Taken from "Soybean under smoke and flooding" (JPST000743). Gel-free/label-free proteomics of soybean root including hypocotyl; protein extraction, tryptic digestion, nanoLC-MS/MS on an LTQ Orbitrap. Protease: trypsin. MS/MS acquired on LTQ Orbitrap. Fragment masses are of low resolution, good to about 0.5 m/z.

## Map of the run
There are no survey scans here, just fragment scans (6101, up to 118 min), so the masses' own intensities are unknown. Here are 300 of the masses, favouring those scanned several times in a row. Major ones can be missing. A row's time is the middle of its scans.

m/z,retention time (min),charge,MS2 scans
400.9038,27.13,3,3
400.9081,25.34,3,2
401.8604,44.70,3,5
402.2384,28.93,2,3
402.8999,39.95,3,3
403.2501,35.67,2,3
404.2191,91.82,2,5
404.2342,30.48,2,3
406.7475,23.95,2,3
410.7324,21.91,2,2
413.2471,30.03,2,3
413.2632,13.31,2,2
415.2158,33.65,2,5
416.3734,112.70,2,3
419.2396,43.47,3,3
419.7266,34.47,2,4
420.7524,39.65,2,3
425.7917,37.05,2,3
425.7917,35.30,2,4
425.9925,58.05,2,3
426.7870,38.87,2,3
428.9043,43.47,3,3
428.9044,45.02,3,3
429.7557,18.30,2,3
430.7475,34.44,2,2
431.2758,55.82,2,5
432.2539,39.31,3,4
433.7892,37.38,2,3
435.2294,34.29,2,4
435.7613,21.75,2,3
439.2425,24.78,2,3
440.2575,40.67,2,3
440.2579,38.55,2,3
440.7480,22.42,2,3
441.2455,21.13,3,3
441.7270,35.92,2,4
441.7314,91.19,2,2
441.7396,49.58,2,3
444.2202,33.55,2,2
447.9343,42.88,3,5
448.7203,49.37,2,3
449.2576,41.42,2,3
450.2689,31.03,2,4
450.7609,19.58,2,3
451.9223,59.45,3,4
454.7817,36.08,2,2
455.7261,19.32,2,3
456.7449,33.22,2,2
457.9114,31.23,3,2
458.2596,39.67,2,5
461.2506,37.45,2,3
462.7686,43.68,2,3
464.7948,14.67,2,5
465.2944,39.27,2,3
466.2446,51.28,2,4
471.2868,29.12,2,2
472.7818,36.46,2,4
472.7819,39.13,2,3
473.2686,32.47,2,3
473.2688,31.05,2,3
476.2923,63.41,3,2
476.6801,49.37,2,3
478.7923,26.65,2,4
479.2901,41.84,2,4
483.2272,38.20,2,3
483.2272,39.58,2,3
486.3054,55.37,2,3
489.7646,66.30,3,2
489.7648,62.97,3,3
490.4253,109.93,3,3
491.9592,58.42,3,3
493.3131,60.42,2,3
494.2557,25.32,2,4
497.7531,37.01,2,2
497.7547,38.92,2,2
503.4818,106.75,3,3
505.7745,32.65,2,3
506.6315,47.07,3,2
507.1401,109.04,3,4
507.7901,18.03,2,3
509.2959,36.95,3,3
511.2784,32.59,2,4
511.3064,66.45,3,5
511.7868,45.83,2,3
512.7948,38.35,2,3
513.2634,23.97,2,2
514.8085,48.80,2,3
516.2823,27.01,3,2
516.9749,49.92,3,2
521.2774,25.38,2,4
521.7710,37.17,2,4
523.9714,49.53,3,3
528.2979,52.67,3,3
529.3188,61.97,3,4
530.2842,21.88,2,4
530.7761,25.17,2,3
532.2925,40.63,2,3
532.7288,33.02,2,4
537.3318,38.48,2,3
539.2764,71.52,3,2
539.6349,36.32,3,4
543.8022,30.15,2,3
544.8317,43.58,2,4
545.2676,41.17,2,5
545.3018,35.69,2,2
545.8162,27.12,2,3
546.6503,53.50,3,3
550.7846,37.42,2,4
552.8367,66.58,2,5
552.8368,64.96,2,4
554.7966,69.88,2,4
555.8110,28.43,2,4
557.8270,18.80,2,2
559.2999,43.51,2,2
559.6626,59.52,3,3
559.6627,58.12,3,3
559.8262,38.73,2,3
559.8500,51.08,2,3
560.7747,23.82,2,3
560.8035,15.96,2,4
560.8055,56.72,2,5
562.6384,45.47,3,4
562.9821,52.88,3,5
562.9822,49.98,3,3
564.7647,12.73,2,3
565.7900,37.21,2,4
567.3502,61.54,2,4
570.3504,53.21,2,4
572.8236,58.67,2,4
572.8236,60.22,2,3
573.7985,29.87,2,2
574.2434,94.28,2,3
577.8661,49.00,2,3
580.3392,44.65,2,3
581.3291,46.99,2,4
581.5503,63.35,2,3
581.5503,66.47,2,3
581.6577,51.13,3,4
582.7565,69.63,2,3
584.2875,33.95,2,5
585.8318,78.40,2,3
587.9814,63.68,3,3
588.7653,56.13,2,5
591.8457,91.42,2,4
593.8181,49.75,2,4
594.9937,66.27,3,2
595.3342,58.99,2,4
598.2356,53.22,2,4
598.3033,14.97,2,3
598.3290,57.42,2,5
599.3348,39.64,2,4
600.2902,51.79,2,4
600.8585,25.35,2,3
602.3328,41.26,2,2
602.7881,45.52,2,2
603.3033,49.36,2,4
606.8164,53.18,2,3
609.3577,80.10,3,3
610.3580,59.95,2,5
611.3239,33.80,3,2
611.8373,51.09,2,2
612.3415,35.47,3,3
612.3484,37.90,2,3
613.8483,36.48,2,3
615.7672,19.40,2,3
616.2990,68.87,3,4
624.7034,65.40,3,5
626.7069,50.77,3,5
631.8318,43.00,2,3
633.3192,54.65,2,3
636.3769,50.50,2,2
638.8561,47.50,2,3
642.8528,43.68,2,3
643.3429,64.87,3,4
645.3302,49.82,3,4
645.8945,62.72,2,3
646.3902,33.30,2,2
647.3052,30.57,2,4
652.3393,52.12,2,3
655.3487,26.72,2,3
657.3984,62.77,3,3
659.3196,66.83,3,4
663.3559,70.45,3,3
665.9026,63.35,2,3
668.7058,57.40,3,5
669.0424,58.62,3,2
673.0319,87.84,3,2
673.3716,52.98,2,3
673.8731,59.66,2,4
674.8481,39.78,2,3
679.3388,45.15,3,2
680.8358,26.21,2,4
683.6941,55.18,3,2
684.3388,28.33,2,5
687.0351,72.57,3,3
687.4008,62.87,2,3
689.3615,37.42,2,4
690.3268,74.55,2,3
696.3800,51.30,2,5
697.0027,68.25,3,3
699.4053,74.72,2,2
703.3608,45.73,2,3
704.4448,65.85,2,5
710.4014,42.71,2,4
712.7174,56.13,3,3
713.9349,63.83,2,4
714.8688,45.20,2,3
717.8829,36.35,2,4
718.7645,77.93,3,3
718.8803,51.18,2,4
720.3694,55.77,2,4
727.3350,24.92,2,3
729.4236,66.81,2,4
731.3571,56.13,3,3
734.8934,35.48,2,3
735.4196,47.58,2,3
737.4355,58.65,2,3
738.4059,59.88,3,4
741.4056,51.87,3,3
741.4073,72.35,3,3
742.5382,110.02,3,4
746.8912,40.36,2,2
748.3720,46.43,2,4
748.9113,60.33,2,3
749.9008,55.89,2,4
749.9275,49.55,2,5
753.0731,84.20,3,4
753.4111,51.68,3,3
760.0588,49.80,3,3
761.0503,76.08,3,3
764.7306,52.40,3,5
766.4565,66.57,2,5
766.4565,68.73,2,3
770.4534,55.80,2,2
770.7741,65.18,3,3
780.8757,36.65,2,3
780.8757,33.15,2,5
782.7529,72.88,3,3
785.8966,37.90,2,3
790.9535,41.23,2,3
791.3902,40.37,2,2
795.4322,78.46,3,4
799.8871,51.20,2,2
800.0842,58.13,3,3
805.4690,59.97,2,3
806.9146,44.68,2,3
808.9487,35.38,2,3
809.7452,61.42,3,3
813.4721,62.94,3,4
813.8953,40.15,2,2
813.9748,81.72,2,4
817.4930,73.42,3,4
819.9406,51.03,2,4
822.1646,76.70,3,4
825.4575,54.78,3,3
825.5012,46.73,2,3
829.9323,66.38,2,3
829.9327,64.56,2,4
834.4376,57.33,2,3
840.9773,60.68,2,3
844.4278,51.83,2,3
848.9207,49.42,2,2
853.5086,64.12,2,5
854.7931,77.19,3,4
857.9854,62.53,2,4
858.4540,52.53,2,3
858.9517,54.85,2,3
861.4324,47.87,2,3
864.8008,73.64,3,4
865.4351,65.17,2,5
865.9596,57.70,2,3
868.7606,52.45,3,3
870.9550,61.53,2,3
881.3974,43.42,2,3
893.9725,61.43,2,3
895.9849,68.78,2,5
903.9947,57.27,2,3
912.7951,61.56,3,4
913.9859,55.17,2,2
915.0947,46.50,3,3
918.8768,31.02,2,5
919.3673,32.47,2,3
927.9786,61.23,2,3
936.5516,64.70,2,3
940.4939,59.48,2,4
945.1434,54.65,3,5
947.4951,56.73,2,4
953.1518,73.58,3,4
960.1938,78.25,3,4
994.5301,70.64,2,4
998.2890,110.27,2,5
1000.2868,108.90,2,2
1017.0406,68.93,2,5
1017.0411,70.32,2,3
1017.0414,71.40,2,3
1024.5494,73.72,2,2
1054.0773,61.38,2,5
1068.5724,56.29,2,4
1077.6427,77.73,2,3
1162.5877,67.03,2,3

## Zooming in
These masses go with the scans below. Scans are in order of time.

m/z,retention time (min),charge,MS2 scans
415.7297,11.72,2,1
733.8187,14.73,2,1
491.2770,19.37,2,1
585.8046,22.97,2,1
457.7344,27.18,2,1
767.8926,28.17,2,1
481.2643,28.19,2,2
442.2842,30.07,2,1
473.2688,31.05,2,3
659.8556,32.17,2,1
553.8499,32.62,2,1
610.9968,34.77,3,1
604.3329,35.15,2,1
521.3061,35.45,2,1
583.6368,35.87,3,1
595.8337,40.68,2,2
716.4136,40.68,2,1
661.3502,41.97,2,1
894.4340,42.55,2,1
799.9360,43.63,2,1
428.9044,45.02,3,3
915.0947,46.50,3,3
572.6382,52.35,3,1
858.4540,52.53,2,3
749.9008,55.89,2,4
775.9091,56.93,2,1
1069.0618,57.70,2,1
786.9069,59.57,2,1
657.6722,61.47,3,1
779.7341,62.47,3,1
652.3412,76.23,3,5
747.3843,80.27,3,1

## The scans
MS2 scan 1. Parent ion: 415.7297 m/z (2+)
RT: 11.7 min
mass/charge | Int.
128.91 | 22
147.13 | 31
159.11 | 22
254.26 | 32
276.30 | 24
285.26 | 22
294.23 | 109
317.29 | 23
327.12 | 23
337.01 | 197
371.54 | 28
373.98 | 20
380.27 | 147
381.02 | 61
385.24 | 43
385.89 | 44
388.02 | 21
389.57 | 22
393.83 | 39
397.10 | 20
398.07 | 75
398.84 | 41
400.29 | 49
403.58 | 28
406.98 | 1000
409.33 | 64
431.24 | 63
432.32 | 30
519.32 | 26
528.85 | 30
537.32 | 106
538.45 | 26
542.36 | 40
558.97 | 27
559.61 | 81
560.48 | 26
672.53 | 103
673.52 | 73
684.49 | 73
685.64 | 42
Suggested sequence: ASLQHFK
Conf.: almost certain, 99%
Peak labels:
m/z 147.13: y1
m/z 294.23: y2
m/z 431.24: y3
m/z 672.53: y5
m/z 337.01: y5++
m/z 380.27: y6++
m/z 159.11: b2
m/z 400.29: b4
m/z 537.32: b5
m/z 684.49: b6
m/z 276.30: y2-H2O
m/z 542.36: y4-NH3
m/z 254.26: b3-H2O
m/z 519.32: b5-H2O
m/z 406.98: precursor-H2O++
m/z 538.45: b5 isotope
m/z 685.64: b6 isotope

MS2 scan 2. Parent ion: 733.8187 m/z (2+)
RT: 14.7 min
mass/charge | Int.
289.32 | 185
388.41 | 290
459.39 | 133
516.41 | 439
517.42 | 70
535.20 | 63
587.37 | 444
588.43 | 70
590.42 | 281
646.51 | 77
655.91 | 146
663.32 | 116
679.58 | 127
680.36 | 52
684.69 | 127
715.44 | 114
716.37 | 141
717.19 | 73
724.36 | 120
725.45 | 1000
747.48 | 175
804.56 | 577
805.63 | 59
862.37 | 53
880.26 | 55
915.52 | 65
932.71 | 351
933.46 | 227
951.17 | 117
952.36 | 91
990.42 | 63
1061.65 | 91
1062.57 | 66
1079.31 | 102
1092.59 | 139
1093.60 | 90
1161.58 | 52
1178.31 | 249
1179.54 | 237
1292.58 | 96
Suggested sequence: VGMSC[+57.0215]QGC[+57.0215]AGAVNR
Conf.: almost certain, 99%
Peak labels:
m/z 289.32: y2
m/z 388.41: y3
m/z 459.39: y4
m/z 516.41: y5
m/z 587.37: y6
m/z 747.48: y7
m/z 804.56: y8
m/z 932.71: y9
m/z 1092.59: y10
m/z 590.42: y11++
m/z 655.91: y12++
m/z 684.69: y13++
m/z 535.20: b5
m/z 663.32: b6
m/z 880.26: b8
m/z 1079.31: b11
m/z 1292.58: b13
m/z 915.52: y9-NH3
m/z 646.51: b6-NH3
m/z 862.37: b8-H2O
m/z 933.46: b9-H2O
m/z 990.42: b10-H2O
m/z 1061.65: b11-H2O
m/z 588.43: y6 isotope
m/z 805.63: y8 isotope
m/z 1093.60: y10 isotope

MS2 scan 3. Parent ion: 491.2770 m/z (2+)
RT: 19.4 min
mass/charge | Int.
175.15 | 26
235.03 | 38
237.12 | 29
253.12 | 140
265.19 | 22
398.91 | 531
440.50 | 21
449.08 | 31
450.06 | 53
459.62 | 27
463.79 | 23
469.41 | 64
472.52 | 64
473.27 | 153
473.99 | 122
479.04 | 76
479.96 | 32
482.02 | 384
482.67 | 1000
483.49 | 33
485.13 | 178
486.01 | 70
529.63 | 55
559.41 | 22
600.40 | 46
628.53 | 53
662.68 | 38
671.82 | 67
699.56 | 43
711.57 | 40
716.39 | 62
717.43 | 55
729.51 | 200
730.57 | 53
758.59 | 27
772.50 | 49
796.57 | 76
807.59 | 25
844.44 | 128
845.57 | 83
Suggested sequence: HDTVLAAVR
Conf.: almost certain, 98%
Peak labels:
m/z 175.15: y1
m/z 265.19: y5++
m/z 628.53: y6
m/z 729.51: y7
m/z 844.44: y8
m/z 253.12: b2
m/z 807.59: b8
m/z 711.57: y7-H2O
m/z 235.03: b2-H2O
m/z 482.67: precursor-H2O++
m/z 730.57: y7 isotope
m/z 845.57: y8 isotope

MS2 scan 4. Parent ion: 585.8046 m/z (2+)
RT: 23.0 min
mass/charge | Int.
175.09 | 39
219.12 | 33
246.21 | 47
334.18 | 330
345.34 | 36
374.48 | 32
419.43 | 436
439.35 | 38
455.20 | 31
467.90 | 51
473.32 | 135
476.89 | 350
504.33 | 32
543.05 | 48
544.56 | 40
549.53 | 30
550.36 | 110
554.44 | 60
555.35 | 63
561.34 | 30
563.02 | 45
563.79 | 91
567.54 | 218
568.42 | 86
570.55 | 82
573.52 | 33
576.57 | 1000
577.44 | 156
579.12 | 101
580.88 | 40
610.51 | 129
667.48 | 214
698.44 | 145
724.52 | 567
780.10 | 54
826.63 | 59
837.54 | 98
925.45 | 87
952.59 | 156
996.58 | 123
Suggested sequence: AFDLGGHQVAR
Conf.: almost certain, 99%
Peak labels:
m/z 175.09: y1
m/z 246.21: y2
m/z 345.34: y3
m/z 473.32: y4
m/z 610.51: y5
m/z 667.48: y6
m/z 724.52: y7
m/z 837.54: y8
m/z 419.43: y8++
m/z 952.59: y9
m/z 476.89: y9++
m/z 550.36: y10++
m/z 219.12: b2
m/z 334.18: b3
m/z 504.33: b5
m/z 561.34: b6
m/z 698.44: b7
m/z 826.63: b8
m/z 925.45: b9
m/z 996.58: b10
m/z 467.90: y9-H2O++
m/z 576.57: precursor-H2O++

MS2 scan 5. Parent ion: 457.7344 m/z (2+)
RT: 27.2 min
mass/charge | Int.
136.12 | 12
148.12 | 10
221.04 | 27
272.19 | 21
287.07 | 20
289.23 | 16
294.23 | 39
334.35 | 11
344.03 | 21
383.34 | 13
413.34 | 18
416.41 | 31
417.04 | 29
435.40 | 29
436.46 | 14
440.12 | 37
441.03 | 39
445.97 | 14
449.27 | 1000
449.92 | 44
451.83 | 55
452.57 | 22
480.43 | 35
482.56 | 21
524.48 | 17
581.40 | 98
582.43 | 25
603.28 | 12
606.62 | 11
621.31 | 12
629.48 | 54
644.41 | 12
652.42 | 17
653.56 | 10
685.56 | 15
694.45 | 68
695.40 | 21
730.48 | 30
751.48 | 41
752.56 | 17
Suggested sequence: YGLTGEFK
Conf.: almost certain, 99%
Peak labels:
m/z 294.23: y2
m/z 480.43: y4
m/z 581.40: y5
m/z 694.45: y6
m/z 751.48: y7
m/z 221.04: b2
m/z 435.40: b4
m/z 621.31: b6
m/z 582.43: y5 isotope
m/z 695.40: y6 isotope
m/z 752.56: y7 isotope

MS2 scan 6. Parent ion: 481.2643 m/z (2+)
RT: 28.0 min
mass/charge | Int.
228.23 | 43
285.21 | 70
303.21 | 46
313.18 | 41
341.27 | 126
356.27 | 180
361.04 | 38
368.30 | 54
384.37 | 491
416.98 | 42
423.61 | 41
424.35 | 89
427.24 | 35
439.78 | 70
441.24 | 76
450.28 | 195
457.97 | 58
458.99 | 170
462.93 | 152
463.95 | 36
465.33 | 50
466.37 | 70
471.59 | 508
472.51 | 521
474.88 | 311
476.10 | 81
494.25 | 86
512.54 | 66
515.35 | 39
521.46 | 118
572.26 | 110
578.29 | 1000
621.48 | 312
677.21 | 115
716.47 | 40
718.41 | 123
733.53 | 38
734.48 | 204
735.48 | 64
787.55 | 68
Suggested sequence: GGLGVGAFQR
Conf.: almost certain, 99%
Peak labels:
m/z 303.21: y2
m/z 450.28: y3
m/z 521.46: y4
m/z 578.29: y5
m/z 677.21: y6
m/z 734.48: y7
m/z 424.35: y8++
m/z 228.23: b3
m/z 384.37: b5
m/z 441.24: b6
m/z 512.54: b7
m/z 787.55: b9
m/z 716.47: y7-H2O
m/z 494.25: b7-H2O
m/z 356.27: a5
m/z 472.51: precursor-H2O++
m/z 735.48: y7 isotope

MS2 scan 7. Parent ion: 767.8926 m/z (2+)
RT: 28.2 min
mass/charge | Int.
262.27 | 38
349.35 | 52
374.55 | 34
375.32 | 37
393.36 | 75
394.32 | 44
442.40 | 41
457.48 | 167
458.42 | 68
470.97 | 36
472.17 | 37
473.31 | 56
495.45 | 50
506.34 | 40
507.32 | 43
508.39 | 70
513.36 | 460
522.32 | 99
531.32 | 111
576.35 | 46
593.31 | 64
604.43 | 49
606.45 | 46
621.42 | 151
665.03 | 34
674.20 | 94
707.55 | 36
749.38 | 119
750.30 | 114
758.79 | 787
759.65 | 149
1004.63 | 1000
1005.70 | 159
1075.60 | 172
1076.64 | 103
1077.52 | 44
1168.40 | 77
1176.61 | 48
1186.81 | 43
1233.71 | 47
Suggested sequence: MGLGTAPEATSAVTTK
Conf.: almost certain, 99%
Peak labels:
m/z 349.35: y3
m/z 606.45: y6
m/z 707.55: y7
m/z 1004.63: y10
m/z 1075.60: y11
m/z 1176.61: y12
m/z 1233.71: y13
m/z 674.20: y14++
m/z 531.32: b6
m/z 665.03: y14-H2O++
m/z 442.40: b5-H2O
m/z 513.36: b6-H2O
m/z 758.79: precursor-H2O++
m/z 1005.70: y10 isotope
m/z 1076.64: y11 isotope

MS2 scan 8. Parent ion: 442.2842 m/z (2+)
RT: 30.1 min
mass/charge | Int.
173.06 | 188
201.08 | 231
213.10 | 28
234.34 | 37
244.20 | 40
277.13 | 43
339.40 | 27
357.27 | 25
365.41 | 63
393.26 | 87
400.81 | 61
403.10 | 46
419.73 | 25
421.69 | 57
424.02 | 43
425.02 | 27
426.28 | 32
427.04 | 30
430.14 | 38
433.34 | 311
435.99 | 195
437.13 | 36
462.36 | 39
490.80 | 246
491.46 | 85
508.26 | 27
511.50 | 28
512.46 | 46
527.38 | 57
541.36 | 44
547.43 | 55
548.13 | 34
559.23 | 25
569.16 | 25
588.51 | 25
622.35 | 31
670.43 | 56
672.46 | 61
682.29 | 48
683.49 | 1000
Suggested sequence: TVGGVLLPK
Conf.: highly likely, 95%
Peak labels:
m/z 244.20: y2
m/z 357.27: y3
m/z 683.49: y7
m/z 201.08: b2
m/z 527.38: b6
m/z 622.35: b7-H2O
m/z 173.06: a2
m/z 433.34: precursor-H2O++

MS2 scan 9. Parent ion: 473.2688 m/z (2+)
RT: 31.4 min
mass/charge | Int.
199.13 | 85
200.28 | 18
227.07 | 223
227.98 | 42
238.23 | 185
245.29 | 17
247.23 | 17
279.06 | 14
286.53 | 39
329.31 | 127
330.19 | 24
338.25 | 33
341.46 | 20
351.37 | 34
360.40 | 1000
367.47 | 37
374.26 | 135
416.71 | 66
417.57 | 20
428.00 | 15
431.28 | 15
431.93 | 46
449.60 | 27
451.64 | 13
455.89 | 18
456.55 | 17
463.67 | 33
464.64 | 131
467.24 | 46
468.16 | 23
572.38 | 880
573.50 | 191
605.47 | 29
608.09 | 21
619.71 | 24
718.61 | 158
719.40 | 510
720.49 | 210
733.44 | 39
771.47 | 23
Suggested sequence: LLFPHYR
Conf.: almost certain, 98%
Peak labels:
m/z 338.25: y2
m/z 572.38: y4
m/z 719.40: y5
m/z 360.40: y5++
m/z 416.71: y6++
m/z 227.07: b2
m/z 374.26: b3
m/z 771.47: b6
m/z 199.13: a2
m/z 573.50: y4 isotope
m/z 720.49: y5 isotope

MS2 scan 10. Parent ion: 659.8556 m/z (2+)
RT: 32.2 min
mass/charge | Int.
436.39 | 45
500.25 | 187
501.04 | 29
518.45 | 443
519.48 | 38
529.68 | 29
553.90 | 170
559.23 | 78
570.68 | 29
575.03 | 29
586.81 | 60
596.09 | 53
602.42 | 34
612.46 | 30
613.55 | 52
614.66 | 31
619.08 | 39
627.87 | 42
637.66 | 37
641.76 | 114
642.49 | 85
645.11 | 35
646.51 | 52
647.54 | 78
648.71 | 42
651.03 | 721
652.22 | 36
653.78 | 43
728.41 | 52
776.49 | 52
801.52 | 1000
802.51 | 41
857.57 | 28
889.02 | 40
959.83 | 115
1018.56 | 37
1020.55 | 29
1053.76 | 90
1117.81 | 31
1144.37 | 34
Suggested sequence: VLM[+15.9949]SAPLSTDLR
Conf.: almost certain, 98%
Peak labels:
m/z 801.52: y7
m/z 959.83: y9
m/z 553.90: y10++
m/z 518.45: b5
m/z 728.41: b7
m/z 500.25: b5-H2O
m/z 651.03: precursor-H2O++
m/z 519.48: b5 isotope
m/z 802.51: y7 isotope

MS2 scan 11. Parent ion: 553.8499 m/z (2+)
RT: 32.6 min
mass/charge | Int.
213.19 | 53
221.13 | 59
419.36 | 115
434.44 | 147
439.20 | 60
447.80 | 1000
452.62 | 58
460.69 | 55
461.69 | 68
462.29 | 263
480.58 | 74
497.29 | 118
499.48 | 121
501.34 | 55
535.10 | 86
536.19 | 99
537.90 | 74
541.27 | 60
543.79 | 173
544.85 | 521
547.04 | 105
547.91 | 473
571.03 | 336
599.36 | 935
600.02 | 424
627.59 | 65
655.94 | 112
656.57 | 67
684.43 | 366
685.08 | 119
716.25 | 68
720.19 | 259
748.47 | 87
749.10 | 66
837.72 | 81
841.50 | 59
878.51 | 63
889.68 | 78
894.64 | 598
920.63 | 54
Suggested sequence: LVGPIQPAIAK
Conf.: almost certain, 99%
Peak labels:
m/z 499.48: y5
m/z 627.59: y6
m/z 837.72: y8
m/z 419.36: y8++
m/z 894.64: y9
m/z 447.80: y9++
m/z 497.29: y10++
m/z 213.19: b2
m/z 480.58: b5
m/z 889.68: b9
m/z 544.85: precursor-H2O++

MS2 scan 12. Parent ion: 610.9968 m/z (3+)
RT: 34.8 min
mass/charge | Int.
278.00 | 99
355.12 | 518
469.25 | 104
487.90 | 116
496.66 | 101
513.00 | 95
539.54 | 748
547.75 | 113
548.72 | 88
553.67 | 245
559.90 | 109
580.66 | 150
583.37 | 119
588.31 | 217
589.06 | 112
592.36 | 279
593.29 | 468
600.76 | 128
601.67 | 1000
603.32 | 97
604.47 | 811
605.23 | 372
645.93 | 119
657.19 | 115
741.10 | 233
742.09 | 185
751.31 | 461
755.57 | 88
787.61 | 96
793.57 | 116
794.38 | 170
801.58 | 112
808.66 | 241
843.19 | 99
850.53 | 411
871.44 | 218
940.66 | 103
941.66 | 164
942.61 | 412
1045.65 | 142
Suggested sequence: unidentified

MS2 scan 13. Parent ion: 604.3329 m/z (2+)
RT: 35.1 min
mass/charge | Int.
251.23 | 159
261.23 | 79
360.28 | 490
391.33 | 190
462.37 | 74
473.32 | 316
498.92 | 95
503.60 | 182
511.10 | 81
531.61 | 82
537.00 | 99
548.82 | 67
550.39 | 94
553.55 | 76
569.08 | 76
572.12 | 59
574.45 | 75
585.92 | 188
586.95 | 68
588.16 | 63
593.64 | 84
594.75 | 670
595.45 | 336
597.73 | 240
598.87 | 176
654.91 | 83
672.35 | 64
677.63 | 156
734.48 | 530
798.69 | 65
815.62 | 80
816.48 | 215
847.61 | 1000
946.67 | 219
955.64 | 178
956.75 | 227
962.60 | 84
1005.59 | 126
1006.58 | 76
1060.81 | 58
Suggested sequence: M[+15.9949]LVIGSQAPFK at M+1
Conf.: almost certain, 99%
Peak labels:
m/z 391.33: y3
m/z 462.37: y4
m/z 677.63: y6
m/z 734.48: y7
m/z 847.61: y8
m/z 946.67: y9
m/z 261.23: b2
m/z 360.28: b3
m/z 473.32: b4
m/z 816.48: b8
m/z 1060.81: b10
m/z 594.75: precursor-H2O++

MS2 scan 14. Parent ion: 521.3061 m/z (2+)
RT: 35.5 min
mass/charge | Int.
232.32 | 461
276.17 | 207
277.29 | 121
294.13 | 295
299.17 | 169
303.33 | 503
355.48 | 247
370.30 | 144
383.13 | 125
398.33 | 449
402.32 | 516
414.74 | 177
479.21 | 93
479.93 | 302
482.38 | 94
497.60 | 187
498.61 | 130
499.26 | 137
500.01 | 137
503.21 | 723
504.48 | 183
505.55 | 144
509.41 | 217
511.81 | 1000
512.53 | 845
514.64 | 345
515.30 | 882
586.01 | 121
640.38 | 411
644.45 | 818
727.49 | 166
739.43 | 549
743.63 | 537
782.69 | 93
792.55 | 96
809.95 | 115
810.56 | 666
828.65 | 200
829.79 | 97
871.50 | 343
Suggested sequence: GLGAVELVAGR
Conf.: almost certain, 99%
Peak labels:
m/z 232.32: y2
m/z 303.33: y3
m/z 402.32: y4
m/z 515.30: y5
m/z 644.45: y6
m/z 743.63: y7
m/z 871.50: y9
m/z 299.17: b4
m/z 398.33: b5
m/z 640.38: b7
m/z 739.43: b8
m/z 810.56: b9
m/z 509.41: b6-H2O
m/z 792.55: b9-H2O
m/z 512.53: precursor-H2O++

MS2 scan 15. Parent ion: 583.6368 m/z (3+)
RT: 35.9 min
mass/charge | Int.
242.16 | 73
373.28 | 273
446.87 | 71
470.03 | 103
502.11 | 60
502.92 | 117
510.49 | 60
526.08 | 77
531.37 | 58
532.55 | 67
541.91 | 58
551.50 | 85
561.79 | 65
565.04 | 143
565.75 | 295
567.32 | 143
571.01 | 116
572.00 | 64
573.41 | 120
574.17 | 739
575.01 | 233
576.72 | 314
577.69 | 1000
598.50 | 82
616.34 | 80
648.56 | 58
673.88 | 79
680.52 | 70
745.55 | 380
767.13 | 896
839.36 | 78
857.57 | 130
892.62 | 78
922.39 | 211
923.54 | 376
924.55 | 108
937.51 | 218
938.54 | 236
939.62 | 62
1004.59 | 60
Suggested sequence: TDGENVLQFPPPHVAK
Conf.: almost certain, 99%
Peak labels:
m/z 745.55: y7
m/z 373.28: y7++
m/z 892.62: y8
m/z 446.87: y8++
m/z 567.32: y10++
m/z 673.88: y12++
m/z 767.13: y14++
m/z 616.34: b6
m/z 857.57: b8
m/z 1004.59: b9
m/z 502.92: b9++
m/z 551.50: y5 or b10++
m/z 577.69: precursor-H2O+++

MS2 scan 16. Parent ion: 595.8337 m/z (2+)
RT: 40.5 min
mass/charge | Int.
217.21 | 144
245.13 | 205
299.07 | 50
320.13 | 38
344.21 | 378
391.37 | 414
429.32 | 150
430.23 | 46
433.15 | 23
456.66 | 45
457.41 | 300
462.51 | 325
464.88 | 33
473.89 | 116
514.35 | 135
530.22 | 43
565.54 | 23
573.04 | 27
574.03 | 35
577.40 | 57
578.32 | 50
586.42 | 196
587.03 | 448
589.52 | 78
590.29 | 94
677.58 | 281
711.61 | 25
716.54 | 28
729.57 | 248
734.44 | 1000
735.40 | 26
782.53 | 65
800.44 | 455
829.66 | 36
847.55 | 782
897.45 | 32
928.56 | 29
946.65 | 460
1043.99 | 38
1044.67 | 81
Suggested sequence: MLVIGSQAPFK
Conf.: almost certain, 99%
Peak labels:
m/z 391.37: y3
m/z 462.51: y4
m/z 590.29: y5
m/z 677.58: y6
m/z 734.44: y7
m/z 847.55: y8
m/z 946.65: y9
m/z 473.89: y9++
m/z 245.13: b2
m/z 344.21: b3
m/z 457.41: b4
m/z 514.35: b5
m/z 729.57: b7
m/z 800.44: b8
m/z 897.45: b9
m/z 1044.67: b10
m/z 716.54: y7-H2O
m/z 829.66: y8-H2O
m/z 928.56: y9-H2O
m/z 464.88: y9-H2O++
m/z 711.61: b7-H2O
m/z 782.53: b8-H2O
m/z 217.21: a2
m/z 429.32: a4
m/z 587.03: precursor-H2O++
m/z 735.40: y7 isotope

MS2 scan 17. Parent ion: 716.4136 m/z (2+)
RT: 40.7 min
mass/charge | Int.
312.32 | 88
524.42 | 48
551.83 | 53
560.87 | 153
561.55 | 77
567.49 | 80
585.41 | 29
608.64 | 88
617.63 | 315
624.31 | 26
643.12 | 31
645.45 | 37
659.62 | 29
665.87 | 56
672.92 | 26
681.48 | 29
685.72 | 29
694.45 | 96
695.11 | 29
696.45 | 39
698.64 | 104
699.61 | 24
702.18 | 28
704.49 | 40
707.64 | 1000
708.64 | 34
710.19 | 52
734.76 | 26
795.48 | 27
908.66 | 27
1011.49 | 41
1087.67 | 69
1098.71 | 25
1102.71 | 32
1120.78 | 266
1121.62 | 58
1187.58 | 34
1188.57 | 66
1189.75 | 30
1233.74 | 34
Suggested sequence: TPLPDLVTIHTPK
Conf.: about even, 50%
Competing matches: TPLPDIVTIHTPK [about even, 50%]
The I/L forms fit the peaks equally well.
Peak labels for the leading candidate:
m/z 696.45: y6
m/z 795.48: y7
m/z 908.66: y8
m/z 1120.78: y10
m/z 560.87: y10++
m/z 1233.74: y11
m/z 617.63: y11++
m/z 312.32: b3
m/z 524.42: b5
m/z 1087.67: b10
m/z 1188.57: b11
m/z 1102.71: y10-H2O
m/z 608.64: y11-H2O++
m/z 707.64: precursor-H2O++
m/z 1121.62: y10 isotope
m/z 1189.75: b11 isotope

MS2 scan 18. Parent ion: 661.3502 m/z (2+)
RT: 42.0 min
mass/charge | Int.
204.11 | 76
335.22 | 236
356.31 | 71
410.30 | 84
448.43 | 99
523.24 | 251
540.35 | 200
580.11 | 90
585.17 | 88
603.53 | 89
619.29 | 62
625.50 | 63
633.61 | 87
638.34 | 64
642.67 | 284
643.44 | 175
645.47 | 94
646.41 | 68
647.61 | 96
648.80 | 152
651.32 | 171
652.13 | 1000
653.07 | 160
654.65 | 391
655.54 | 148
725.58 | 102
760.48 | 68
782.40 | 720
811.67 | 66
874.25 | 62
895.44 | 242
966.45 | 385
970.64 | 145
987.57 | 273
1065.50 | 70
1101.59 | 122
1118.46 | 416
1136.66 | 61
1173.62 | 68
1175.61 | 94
Suggested sequence: ANAVALGNYLMGK
Conf.: almost certain, 99%
Peak labels:
m/z 204.11: y2
m/z 335.22: y3
m/z 725.58: y6
m/z 782.40: y7
m/z 895.44: y8
m/z 966.45: y9
m/z 1065.50: y10
m/z 1136.66: y11
m/z 356.31: b4
m/z 540.35: b6
m/z 987.57: b10
m/z 1118.46: b11
m/z 1175.61: b12
m/z 410.30: b5-NH3
m/z 523.24: b6-NH3
m/z 1101.59: b11-NH3
m/z 448.43: y4 or y8++
m/z 652.13: precursor-H2O++

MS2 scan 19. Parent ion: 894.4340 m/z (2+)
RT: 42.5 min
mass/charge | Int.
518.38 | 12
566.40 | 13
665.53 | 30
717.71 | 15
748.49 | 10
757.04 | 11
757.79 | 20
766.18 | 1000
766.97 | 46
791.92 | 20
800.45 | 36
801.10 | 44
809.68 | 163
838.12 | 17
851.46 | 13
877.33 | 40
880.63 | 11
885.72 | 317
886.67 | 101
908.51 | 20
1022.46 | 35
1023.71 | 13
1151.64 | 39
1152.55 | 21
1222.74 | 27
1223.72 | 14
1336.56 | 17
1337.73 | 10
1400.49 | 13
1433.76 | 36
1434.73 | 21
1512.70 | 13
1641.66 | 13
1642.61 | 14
Suggested sequence: IGSPPNAENGWFEIEK
Conf.: almost certain, 99%
Peak labels:
m/z 518.38: y4
m/z 665.53: y5
m/z 851.46: y6
m/z 908.51: y7
m/z 1022.46: y8
m/z 1151.64: y9
m/z 1222.74: y10
m/z 1433.76: y12
m/z 766.18: y13++
m/z 809.68: y14++
m/z 566.40: b6
m/z 800.45: y14-H2O++
m/z 885.72: precursor-H2O++
m/z 1152.55: y9 isotope
m/z 1223.72: y10 isotope
m/z 1434.73: y12 isotope

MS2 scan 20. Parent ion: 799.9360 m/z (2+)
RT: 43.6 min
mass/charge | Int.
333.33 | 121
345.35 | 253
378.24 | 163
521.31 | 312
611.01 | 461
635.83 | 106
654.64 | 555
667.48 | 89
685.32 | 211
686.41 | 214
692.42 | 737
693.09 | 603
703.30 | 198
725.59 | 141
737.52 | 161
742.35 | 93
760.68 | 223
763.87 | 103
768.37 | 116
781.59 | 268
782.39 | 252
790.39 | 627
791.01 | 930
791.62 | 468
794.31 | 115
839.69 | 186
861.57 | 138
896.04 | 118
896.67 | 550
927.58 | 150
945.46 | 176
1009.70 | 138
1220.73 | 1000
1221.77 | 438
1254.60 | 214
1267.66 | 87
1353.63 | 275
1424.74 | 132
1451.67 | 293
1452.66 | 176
Suggested sequence: STWNTLGGGAPLVVAR
Conf.: almost certain, 99%
Peak labels:
m/z 345.35: y3
m/z 654.64: y6
m/z 725.59: y7
m/z 839.69: y9
m/z 896.67: y10
m/z 1009.70: y11
m/z 703.30: b6
m/z 760.68: b7
m/z 945.46: b10
m/z 1254.60: b13
m/z 1353.63: b14
m/z 1424.74: b15
m/z 685.32: b6-H2O
m/z 686.41: b6-NH3
m/z 742.35: b7-H2O
m/z 927.58: b10-H2O
m/z 791.01: precursor-H2O++

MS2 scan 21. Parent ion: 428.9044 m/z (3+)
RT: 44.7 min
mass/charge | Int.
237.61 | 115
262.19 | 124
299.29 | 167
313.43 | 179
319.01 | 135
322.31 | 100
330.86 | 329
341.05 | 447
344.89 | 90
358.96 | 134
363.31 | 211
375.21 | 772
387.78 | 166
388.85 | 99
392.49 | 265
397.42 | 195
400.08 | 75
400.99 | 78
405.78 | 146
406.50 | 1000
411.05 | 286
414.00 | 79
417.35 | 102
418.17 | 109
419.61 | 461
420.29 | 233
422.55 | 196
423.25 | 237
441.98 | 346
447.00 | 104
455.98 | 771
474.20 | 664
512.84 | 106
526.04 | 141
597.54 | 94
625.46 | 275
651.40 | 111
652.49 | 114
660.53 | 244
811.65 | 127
Suggested sequence: SFKYVWVLDK
Conf.: almost certain, 99%
Peak labels:
m/z 262.19: y2
m/z 375.21: y3
m/z 474.20: y4
m/z 660.53: y5
m/z 330.86: y5++
m/z 526.04: y8++
m/z 400.08: y9+++
m/z 363.31: b3
m/z 625.46: b5
m/z 313.43: b5++
m/z 811.65: b6
m/z 406.50: b6++
m/z 455.98: b7++
m/z 397.42: b6-H2O++
m/z 447.00: b7-H2O++
m/z 423.25: precursor-H2O+++

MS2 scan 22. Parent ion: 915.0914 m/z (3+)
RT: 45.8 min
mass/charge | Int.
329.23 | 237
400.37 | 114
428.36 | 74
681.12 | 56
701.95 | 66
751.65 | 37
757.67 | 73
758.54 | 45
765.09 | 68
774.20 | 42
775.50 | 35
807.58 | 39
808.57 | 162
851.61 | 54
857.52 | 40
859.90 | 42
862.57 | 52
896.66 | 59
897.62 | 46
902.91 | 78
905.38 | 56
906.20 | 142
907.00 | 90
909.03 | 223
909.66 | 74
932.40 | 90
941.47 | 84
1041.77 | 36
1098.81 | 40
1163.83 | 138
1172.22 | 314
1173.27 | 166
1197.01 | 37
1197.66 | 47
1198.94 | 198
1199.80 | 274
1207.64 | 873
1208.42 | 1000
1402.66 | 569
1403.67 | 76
Suggested sequence: HWVTLNEPYGYSVN[+0.9840]GYSGGNFAPGR
Conf.: highly likely, 85%
Competing matches: something else [less likely, 15%]
Peak labels:
m/z 329.23: y3
m/z 400.37: y4
m/z 775.50: y8
m/z 681.12: b11++
m/z 859.90: b15++
m/z 941.47: b16++
m/z 1172.22: b21++
m/z 1208.42: b22++
m/z 1198.94: b22-H2O++
m/z 932.40: y18++ or b16-H2O++
m/z 909.03: precursor-H2O+++

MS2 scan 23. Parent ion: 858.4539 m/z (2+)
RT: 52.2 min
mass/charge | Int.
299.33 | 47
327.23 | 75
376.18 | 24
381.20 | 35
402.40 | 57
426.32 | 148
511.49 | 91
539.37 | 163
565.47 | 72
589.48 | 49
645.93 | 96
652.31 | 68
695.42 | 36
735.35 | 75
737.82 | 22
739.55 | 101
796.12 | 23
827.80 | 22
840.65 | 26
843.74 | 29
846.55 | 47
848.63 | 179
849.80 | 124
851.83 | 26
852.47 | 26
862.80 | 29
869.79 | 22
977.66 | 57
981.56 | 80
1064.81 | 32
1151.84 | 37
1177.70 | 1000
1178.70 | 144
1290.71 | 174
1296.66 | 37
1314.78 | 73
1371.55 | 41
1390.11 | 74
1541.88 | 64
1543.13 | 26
Suggested sequence: YYVLPVIESSYGGIR
Conf.: almost certain, 99%
Peak labels:
m/z 402.40: y4
m/z 565.47: y5
m/z 652.31: y6
m/z 739.55: y7
m/z 981.56: y9
m/z 1177.70: y11
m/z 589.48: y11++
m/z 1290.71: y12
m/z 645.93: y12++
m/z 695.42: y13++
m/z 327.23: b2
m/z 426.32: b3
m/z 539.37: b4
m/z 848.63: b7
m/z 977.66: b8
m/z 1064.81: b9
m/z 1151.84: b10
m/z 1314.78: b11
m/z 1541.88: b14
m/z 1296.66: b11-H2O
m/z 299.33: a2
m/z 511.49: a4
m/z 1178.70: y11 isotope

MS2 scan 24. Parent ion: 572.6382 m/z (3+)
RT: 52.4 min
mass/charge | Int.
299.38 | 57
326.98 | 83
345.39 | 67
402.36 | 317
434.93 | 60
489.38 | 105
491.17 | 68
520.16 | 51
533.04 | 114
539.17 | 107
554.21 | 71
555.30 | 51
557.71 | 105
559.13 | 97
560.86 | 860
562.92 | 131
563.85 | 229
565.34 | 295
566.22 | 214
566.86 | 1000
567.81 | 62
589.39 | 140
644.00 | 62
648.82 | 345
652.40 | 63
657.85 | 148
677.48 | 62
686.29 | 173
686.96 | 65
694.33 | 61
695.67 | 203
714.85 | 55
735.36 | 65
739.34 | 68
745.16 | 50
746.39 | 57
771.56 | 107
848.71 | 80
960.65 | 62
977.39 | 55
Same neutral mass as scan 23, at another charge and at about the same time. Shared peaks include scan 23's b7, b8, y4, y5, y6, y7, y11++ and y13++.
Suggested sequence: YYVLPVIESSYGGIR
Conf.: almost certain, 99%
Peak labels:
m/z 345.39: y3
m/z 402.36: y4
m/z 565.34: y5
m/z 652.40: y6
m/z 739.34: y7
m/z 434.93: y8++
m/z 491.17: y9++
m/z 589.39: y11++
m/z 695.67: y13++
m/z 539.17: b4
m/z 735.36: b6
m/z 848.71: b7
m/z 977.39: b8
m/z 489.38: b8++
m/z 533.04: b9++
m/z 657.85: b11++
m/z 714.85: b13++
m/z 771.56: b14++
m/z 648.82: b11-H2O++
m/z 677.48: b12-H2O++
m/z 326.98: b2 or y6++
m/z 686.29: b12++ or y13-H2O++
m/z 566.86: precursor-H2O+++

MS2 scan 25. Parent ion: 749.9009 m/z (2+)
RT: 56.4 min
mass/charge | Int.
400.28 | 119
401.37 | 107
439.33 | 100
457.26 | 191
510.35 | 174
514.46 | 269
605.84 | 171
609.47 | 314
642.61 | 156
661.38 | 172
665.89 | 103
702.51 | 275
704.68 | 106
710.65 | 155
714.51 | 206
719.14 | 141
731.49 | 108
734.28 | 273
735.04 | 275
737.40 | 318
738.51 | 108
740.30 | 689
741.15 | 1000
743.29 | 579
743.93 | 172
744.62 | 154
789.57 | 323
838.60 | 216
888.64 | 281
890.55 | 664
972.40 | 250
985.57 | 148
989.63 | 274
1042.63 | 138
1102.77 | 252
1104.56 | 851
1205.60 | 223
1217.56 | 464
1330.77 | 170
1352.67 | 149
Suggested sequence: APLLDVTQFGYFK
Conf.: more likely than not, 75%
Competing matches: APLIDVTQFGYFK [less likely, 25%]
The I/L forms fit the peaks equally well.
Peak labels for the leading candidate:
m/z 457.26: y3
m/z 514.46: y4
m/z 661.38: y5
m/z 789.57: y6
m/z 890.55: y7
m/z 989.63: y8
m/z 1104.56: y9
m/z 1217.56: y10
m/z 1330.77: y11
m/z 665.89: y11++
m/z 714.51: y12++
m/z 510.35: b5
m/z 609.47: b6
m/z 710.65: b7
m/z 838.60: b8
m/z 985.57: b9
m/z 1042.63: b10
m/z 1205.60: b11
m/z 1352.67: b12
m/z 439.33: y3-H2O
m/z 741.15: precursor-H2O++

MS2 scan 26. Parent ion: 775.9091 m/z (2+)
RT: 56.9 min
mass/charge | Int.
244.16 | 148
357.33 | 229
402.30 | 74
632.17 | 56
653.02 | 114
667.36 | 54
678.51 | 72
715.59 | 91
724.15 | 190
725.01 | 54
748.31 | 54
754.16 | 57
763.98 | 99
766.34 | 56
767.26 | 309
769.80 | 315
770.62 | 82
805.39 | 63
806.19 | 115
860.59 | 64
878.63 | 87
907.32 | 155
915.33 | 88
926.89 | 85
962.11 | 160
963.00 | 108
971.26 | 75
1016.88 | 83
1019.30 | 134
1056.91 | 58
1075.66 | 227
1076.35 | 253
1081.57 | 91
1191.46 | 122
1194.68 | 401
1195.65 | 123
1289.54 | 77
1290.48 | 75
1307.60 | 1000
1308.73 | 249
Suggested sequence: VFISDEFNELLPK
Conf.: almost certain, 99%
Peak labels:
m/z 244.16: y2
m/z 357.33: y3
m/z 860.59: y7
m/z 1191.46: y10
m/z 653.02: y11++
m/z 1081.57: b9
m/z 1194.68: b10
m/z 1307.60: b11
m/z 1289.54: b11-H2O
m/z 767.26: precursor-H2O++
m/z 1195.65: b10 isotope
m/z 1290.48: b11-H2O isotope
m/z 1308.73: b11 isotope

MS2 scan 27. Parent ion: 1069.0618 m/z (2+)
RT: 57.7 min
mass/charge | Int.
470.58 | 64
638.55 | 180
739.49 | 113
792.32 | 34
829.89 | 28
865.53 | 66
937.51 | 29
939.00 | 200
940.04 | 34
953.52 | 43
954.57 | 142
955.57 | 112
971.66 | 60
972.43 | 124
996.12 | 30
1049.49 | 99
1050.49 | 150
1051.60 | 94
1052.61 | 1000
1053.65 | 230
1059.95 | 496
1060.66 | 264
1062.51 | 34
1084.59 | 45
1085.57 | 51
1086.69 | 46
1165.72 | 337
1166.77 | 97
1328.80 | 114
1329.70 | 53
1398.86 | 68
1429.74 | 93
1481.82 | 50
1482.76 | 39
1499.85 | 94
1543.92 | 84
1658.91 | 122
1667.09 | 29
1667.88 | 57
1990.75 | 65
Suggested sequence: IFFAN[+0.9840]NTYLPSETPAPLLK
Conf.: highly likely, 85%
Competing matches: IFFANN[+0.9840]TYLPSETPAPLLK [less likely, 10%]
The peaks do not settle the modification site.
Peak labels for the leading candidate:
m/z 638.55: y6
m/z 739.49: y7
m/z 955.57: y9
m/z 1052.61: y10
m/z 1165.72: y11
m/z 1328.80: y12
m/z 1429.74: y13
m/z 1543.92: y14
m/z 1658.91: y15
m/z 829.89: y15++
m/z 865.53: y16++
m/z 939.00: y17++
m/z 972.43: b8
m/z 1085.57: b9
m/z 1398.86: b12
m/z 1499.85: b13
m/z 1667.88: b15
m/z 937.51: y9-H2O
m/z 792.32: b7-NH3
m/z 954.57: b8-H2O
m/z 1481.82: b13-H2O
m/z 1059.95: precursor-H2O++
m/z 1053.65: y10 isotope
m/z 1166.77: y11 isotope
m/z 1329.70: y12 isotope

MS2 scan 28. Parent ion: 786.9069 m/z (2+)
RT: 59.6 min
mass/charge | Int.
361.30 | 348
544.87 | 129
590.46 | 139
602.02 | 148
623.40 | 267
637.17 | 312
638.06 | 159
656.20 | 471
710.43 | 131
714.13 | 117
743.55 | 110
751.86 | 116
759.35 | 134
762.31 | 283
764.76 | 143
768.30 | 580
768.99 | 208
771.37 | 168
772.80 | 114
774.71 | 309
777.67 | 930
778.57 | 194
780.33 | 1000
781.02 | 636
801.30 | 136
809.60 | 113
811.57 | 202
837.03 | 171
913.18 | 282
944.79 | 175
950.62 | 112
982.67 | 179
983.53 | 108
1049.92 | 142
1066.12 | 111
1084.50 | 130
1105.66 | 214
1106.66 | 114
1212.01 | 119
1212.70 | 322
Suggested sequence: ATTFEVLTSYVWR
Conf.: highly likely, 90%
Peak labels:
m/z 361.30: y2
m/z 623.40: y4
m/z 710.43: y5
m/z 811.57: y6
m/z 950.62: b9
m/z 1212.70: b11
m/z 777.67: precursor-H2O++

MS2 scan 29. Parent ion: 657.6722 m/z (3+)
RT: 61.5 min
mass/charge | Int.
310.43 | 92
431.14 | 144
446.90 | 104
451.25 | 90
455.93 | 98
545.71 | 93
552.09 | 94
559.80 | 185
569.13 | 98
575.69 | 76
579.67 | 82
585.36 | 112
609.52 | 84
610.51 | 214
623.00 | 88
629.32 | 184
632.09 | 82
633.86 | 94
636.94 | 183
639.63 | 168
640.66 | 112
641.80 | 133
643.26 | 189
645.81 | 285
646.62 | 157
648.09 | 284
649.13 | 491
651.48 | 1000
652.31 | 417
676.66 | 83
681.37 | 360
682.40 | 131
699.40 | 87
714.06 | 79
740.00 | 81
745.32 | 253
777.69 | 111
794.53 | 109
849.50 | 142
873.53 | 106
Suggested sequence: PKPM[+15.9949]TVFWSSLAQSFTK
Conf.: highly likely, 85%
Competing matches: something else [less likely, 15%]
Peak labels:
m/z 610.51: y5
m/z 681.37: y6
m/z 794.53: y7
m/z 651.48: y11++
m/z 873.53: y15++
m/z 545.71: b9++
m/z 645.81: b11++
m/z 745.32: b13++
m/z 682.40: y6 isotope

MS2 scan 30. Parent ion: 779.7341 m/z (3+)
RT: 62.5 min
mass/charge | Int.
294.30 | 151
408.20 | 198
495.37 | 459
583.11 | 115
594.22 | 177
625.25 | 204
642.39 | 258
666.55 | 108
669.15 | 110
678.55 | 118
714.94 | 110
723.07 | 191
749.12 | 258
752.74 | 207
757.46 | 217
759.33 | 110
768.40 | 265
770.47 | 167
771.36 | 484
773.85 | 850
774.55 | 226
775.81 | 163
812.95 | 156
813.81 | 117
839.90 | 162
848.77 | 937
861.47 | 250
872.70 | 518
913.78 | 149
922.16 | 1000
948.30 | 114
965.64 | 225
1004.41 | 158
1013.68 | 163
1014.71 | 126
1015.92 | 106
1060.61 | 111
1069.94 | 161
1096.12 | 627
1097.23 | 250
Suggested sequence: AAANSNLPPPTFSFSQLVSNFK
Conf.: highly likely, 90%
Peak labels:
m/z 294.30: y2
m/z 408.20: y3
m/z 495.37: y4
m/z 594.22: y5
m/z 848.77: y15++
m/z 642.39: b7
m/z 872.70: b17++
m/z 922.16: b18++
m/z 965.64: b19++
m/z 1096.12: b21++
m/z 625.25: b7-NH3
m/z 1013.68: b20-H2O++
m/z 773.85: precursor-H2O+++

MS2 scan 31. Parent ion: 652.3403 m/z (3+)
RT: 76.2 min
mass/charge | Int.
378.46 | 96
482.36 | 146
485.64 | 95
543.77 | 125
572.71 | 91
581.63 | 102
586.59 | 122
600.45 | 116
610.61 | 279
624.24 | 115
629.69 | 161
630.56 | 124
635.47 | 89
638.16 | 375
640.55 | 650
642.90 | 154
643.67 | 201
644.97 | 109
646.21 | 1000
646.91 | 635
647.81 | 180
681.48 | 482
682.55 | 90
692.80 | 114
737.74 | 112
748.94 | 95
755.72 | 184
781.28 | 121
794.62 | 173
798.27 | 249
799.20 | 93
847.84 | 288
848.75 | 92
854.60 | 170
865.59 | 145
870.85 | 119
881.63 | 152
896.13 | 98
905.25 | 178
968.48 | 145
Compared with scan 29, this peptide measures about 16.00 Da lighter. The peaks in common include scan 29's y6 and y7. Moved by the same mass, divided by the ion's charge: that scan's b11++ to 638.16, b13++ to 737.74, y15++ to 865.59.
Suggested sequence: PKPMTVFWSSLAQSFTK
Conf.: almost certain, 99%
Peak labels:
m/z 482.36: y4
m/z 681.48: y6
m/z 794.62: y7
m/z 881.63: y8
m/z 865.59: y15++
m/z 581.63: b10++
m/z 638.16: b11++
m/z 737.74: b13++
m/z 781.28: b14++
m/z 854.60: b15++
m/z 905.25: b16++
m/z 896.13: b16-H2O++
m/z 682.55: y6 isotope

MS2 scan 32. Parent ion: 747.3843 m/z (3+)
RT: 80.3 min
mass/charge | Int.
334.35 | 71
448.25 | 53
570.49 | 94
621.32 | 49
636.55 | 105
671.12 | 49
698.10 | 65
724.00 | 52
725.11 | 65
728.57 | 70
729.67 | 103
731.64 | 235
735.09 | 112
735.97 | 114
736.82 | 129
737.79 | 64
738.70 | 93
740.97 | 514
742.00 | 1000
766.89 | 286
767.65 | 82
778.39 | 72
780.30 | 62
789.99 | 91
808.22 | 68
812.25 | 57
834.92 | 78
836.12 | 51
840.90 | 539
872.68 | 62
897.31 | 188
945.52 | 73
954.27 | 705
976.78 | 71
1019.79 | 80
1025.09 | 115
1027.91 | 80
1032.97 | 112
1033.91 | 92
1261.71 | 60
Suggested sequence: WFNLFATQLHHVQNLTDR
Conf.: almost certain, 99%
Peak labels:
m/z 731.64: y12++
m/z 766.89: y13++
m/z 840.90: y14++
m/z 897.31: y15++
m/z 954.27: y16++
m/z 636.55: y16+++
m/z 1027.91: y17++
m/z 334.35: b2
m/z 448.25: b3
m/z 812.25: b13++

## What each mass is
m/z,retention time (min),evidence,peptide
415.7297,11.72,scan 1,ASLQHFK
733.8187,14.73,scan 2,VGMSC[+57.0215]QGC[+57.0215]AGAVNR
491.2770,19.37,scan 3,HDTVLAAVR
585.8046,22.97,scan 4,AFDLGGHQVAR
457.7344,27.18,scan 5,YGLTGEFK
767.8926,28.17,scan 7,MGLGTAPEATSAVTTK
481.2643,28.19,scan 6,GGLGVGAFQR
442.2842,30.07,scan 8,TVGGVLLPK
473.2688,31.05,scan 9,LLFPHYR
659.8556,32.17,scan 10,VLM[+15.9949]SAPLSTDLR
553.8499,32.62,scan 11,LVGPIQPAIAK
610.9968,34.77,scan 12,unknown
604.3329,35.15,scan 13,M[+15.9949]LVIGSQAPFK at M+1
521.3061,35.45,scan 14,GLGAVELVAGR
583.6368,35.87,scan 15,TDGENVLQFPPPHVAK
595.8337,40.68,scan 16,MLVIGSQAPFK
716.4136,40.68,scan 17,TPLPDLVTIHTPK (I or L uncertain)
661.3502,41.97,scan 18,ANAVALGNYLMGK
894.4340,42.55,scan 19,IGSPPNAENGWFEIEK
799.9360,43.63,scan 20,STWNTLGGGAPLVVAR
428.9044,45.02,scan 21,SFKYVWVLDK
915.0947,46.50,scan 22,HWVTLNEPYGYSVN[+0.9840]GYSGGNFAPGR
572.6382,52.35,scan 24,YYVLPVIESSYGGIR
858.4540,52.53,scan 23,YYVLPVIESSYGGIR
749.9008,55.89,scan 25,APLLDVTQFGYFK (I or L uncertain)
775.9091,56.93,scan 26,VFISDEFNELLPK
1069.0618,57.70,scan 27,IFFAN[+0.9840]NTYLPSETPAPLLK (site uncertain)
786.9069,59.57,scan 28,ATTFEVLTSYVWR
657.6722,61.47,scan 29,PKPM[+15.9949]TVFWSSLAQSFTK
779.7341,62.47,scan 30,AAANSNLPPPTFSFSQLVSNFK
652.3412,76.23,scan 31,PKPMTVFWSSLAQSFTK
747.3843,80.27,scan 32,WFNLFATQLHHVQNLTDR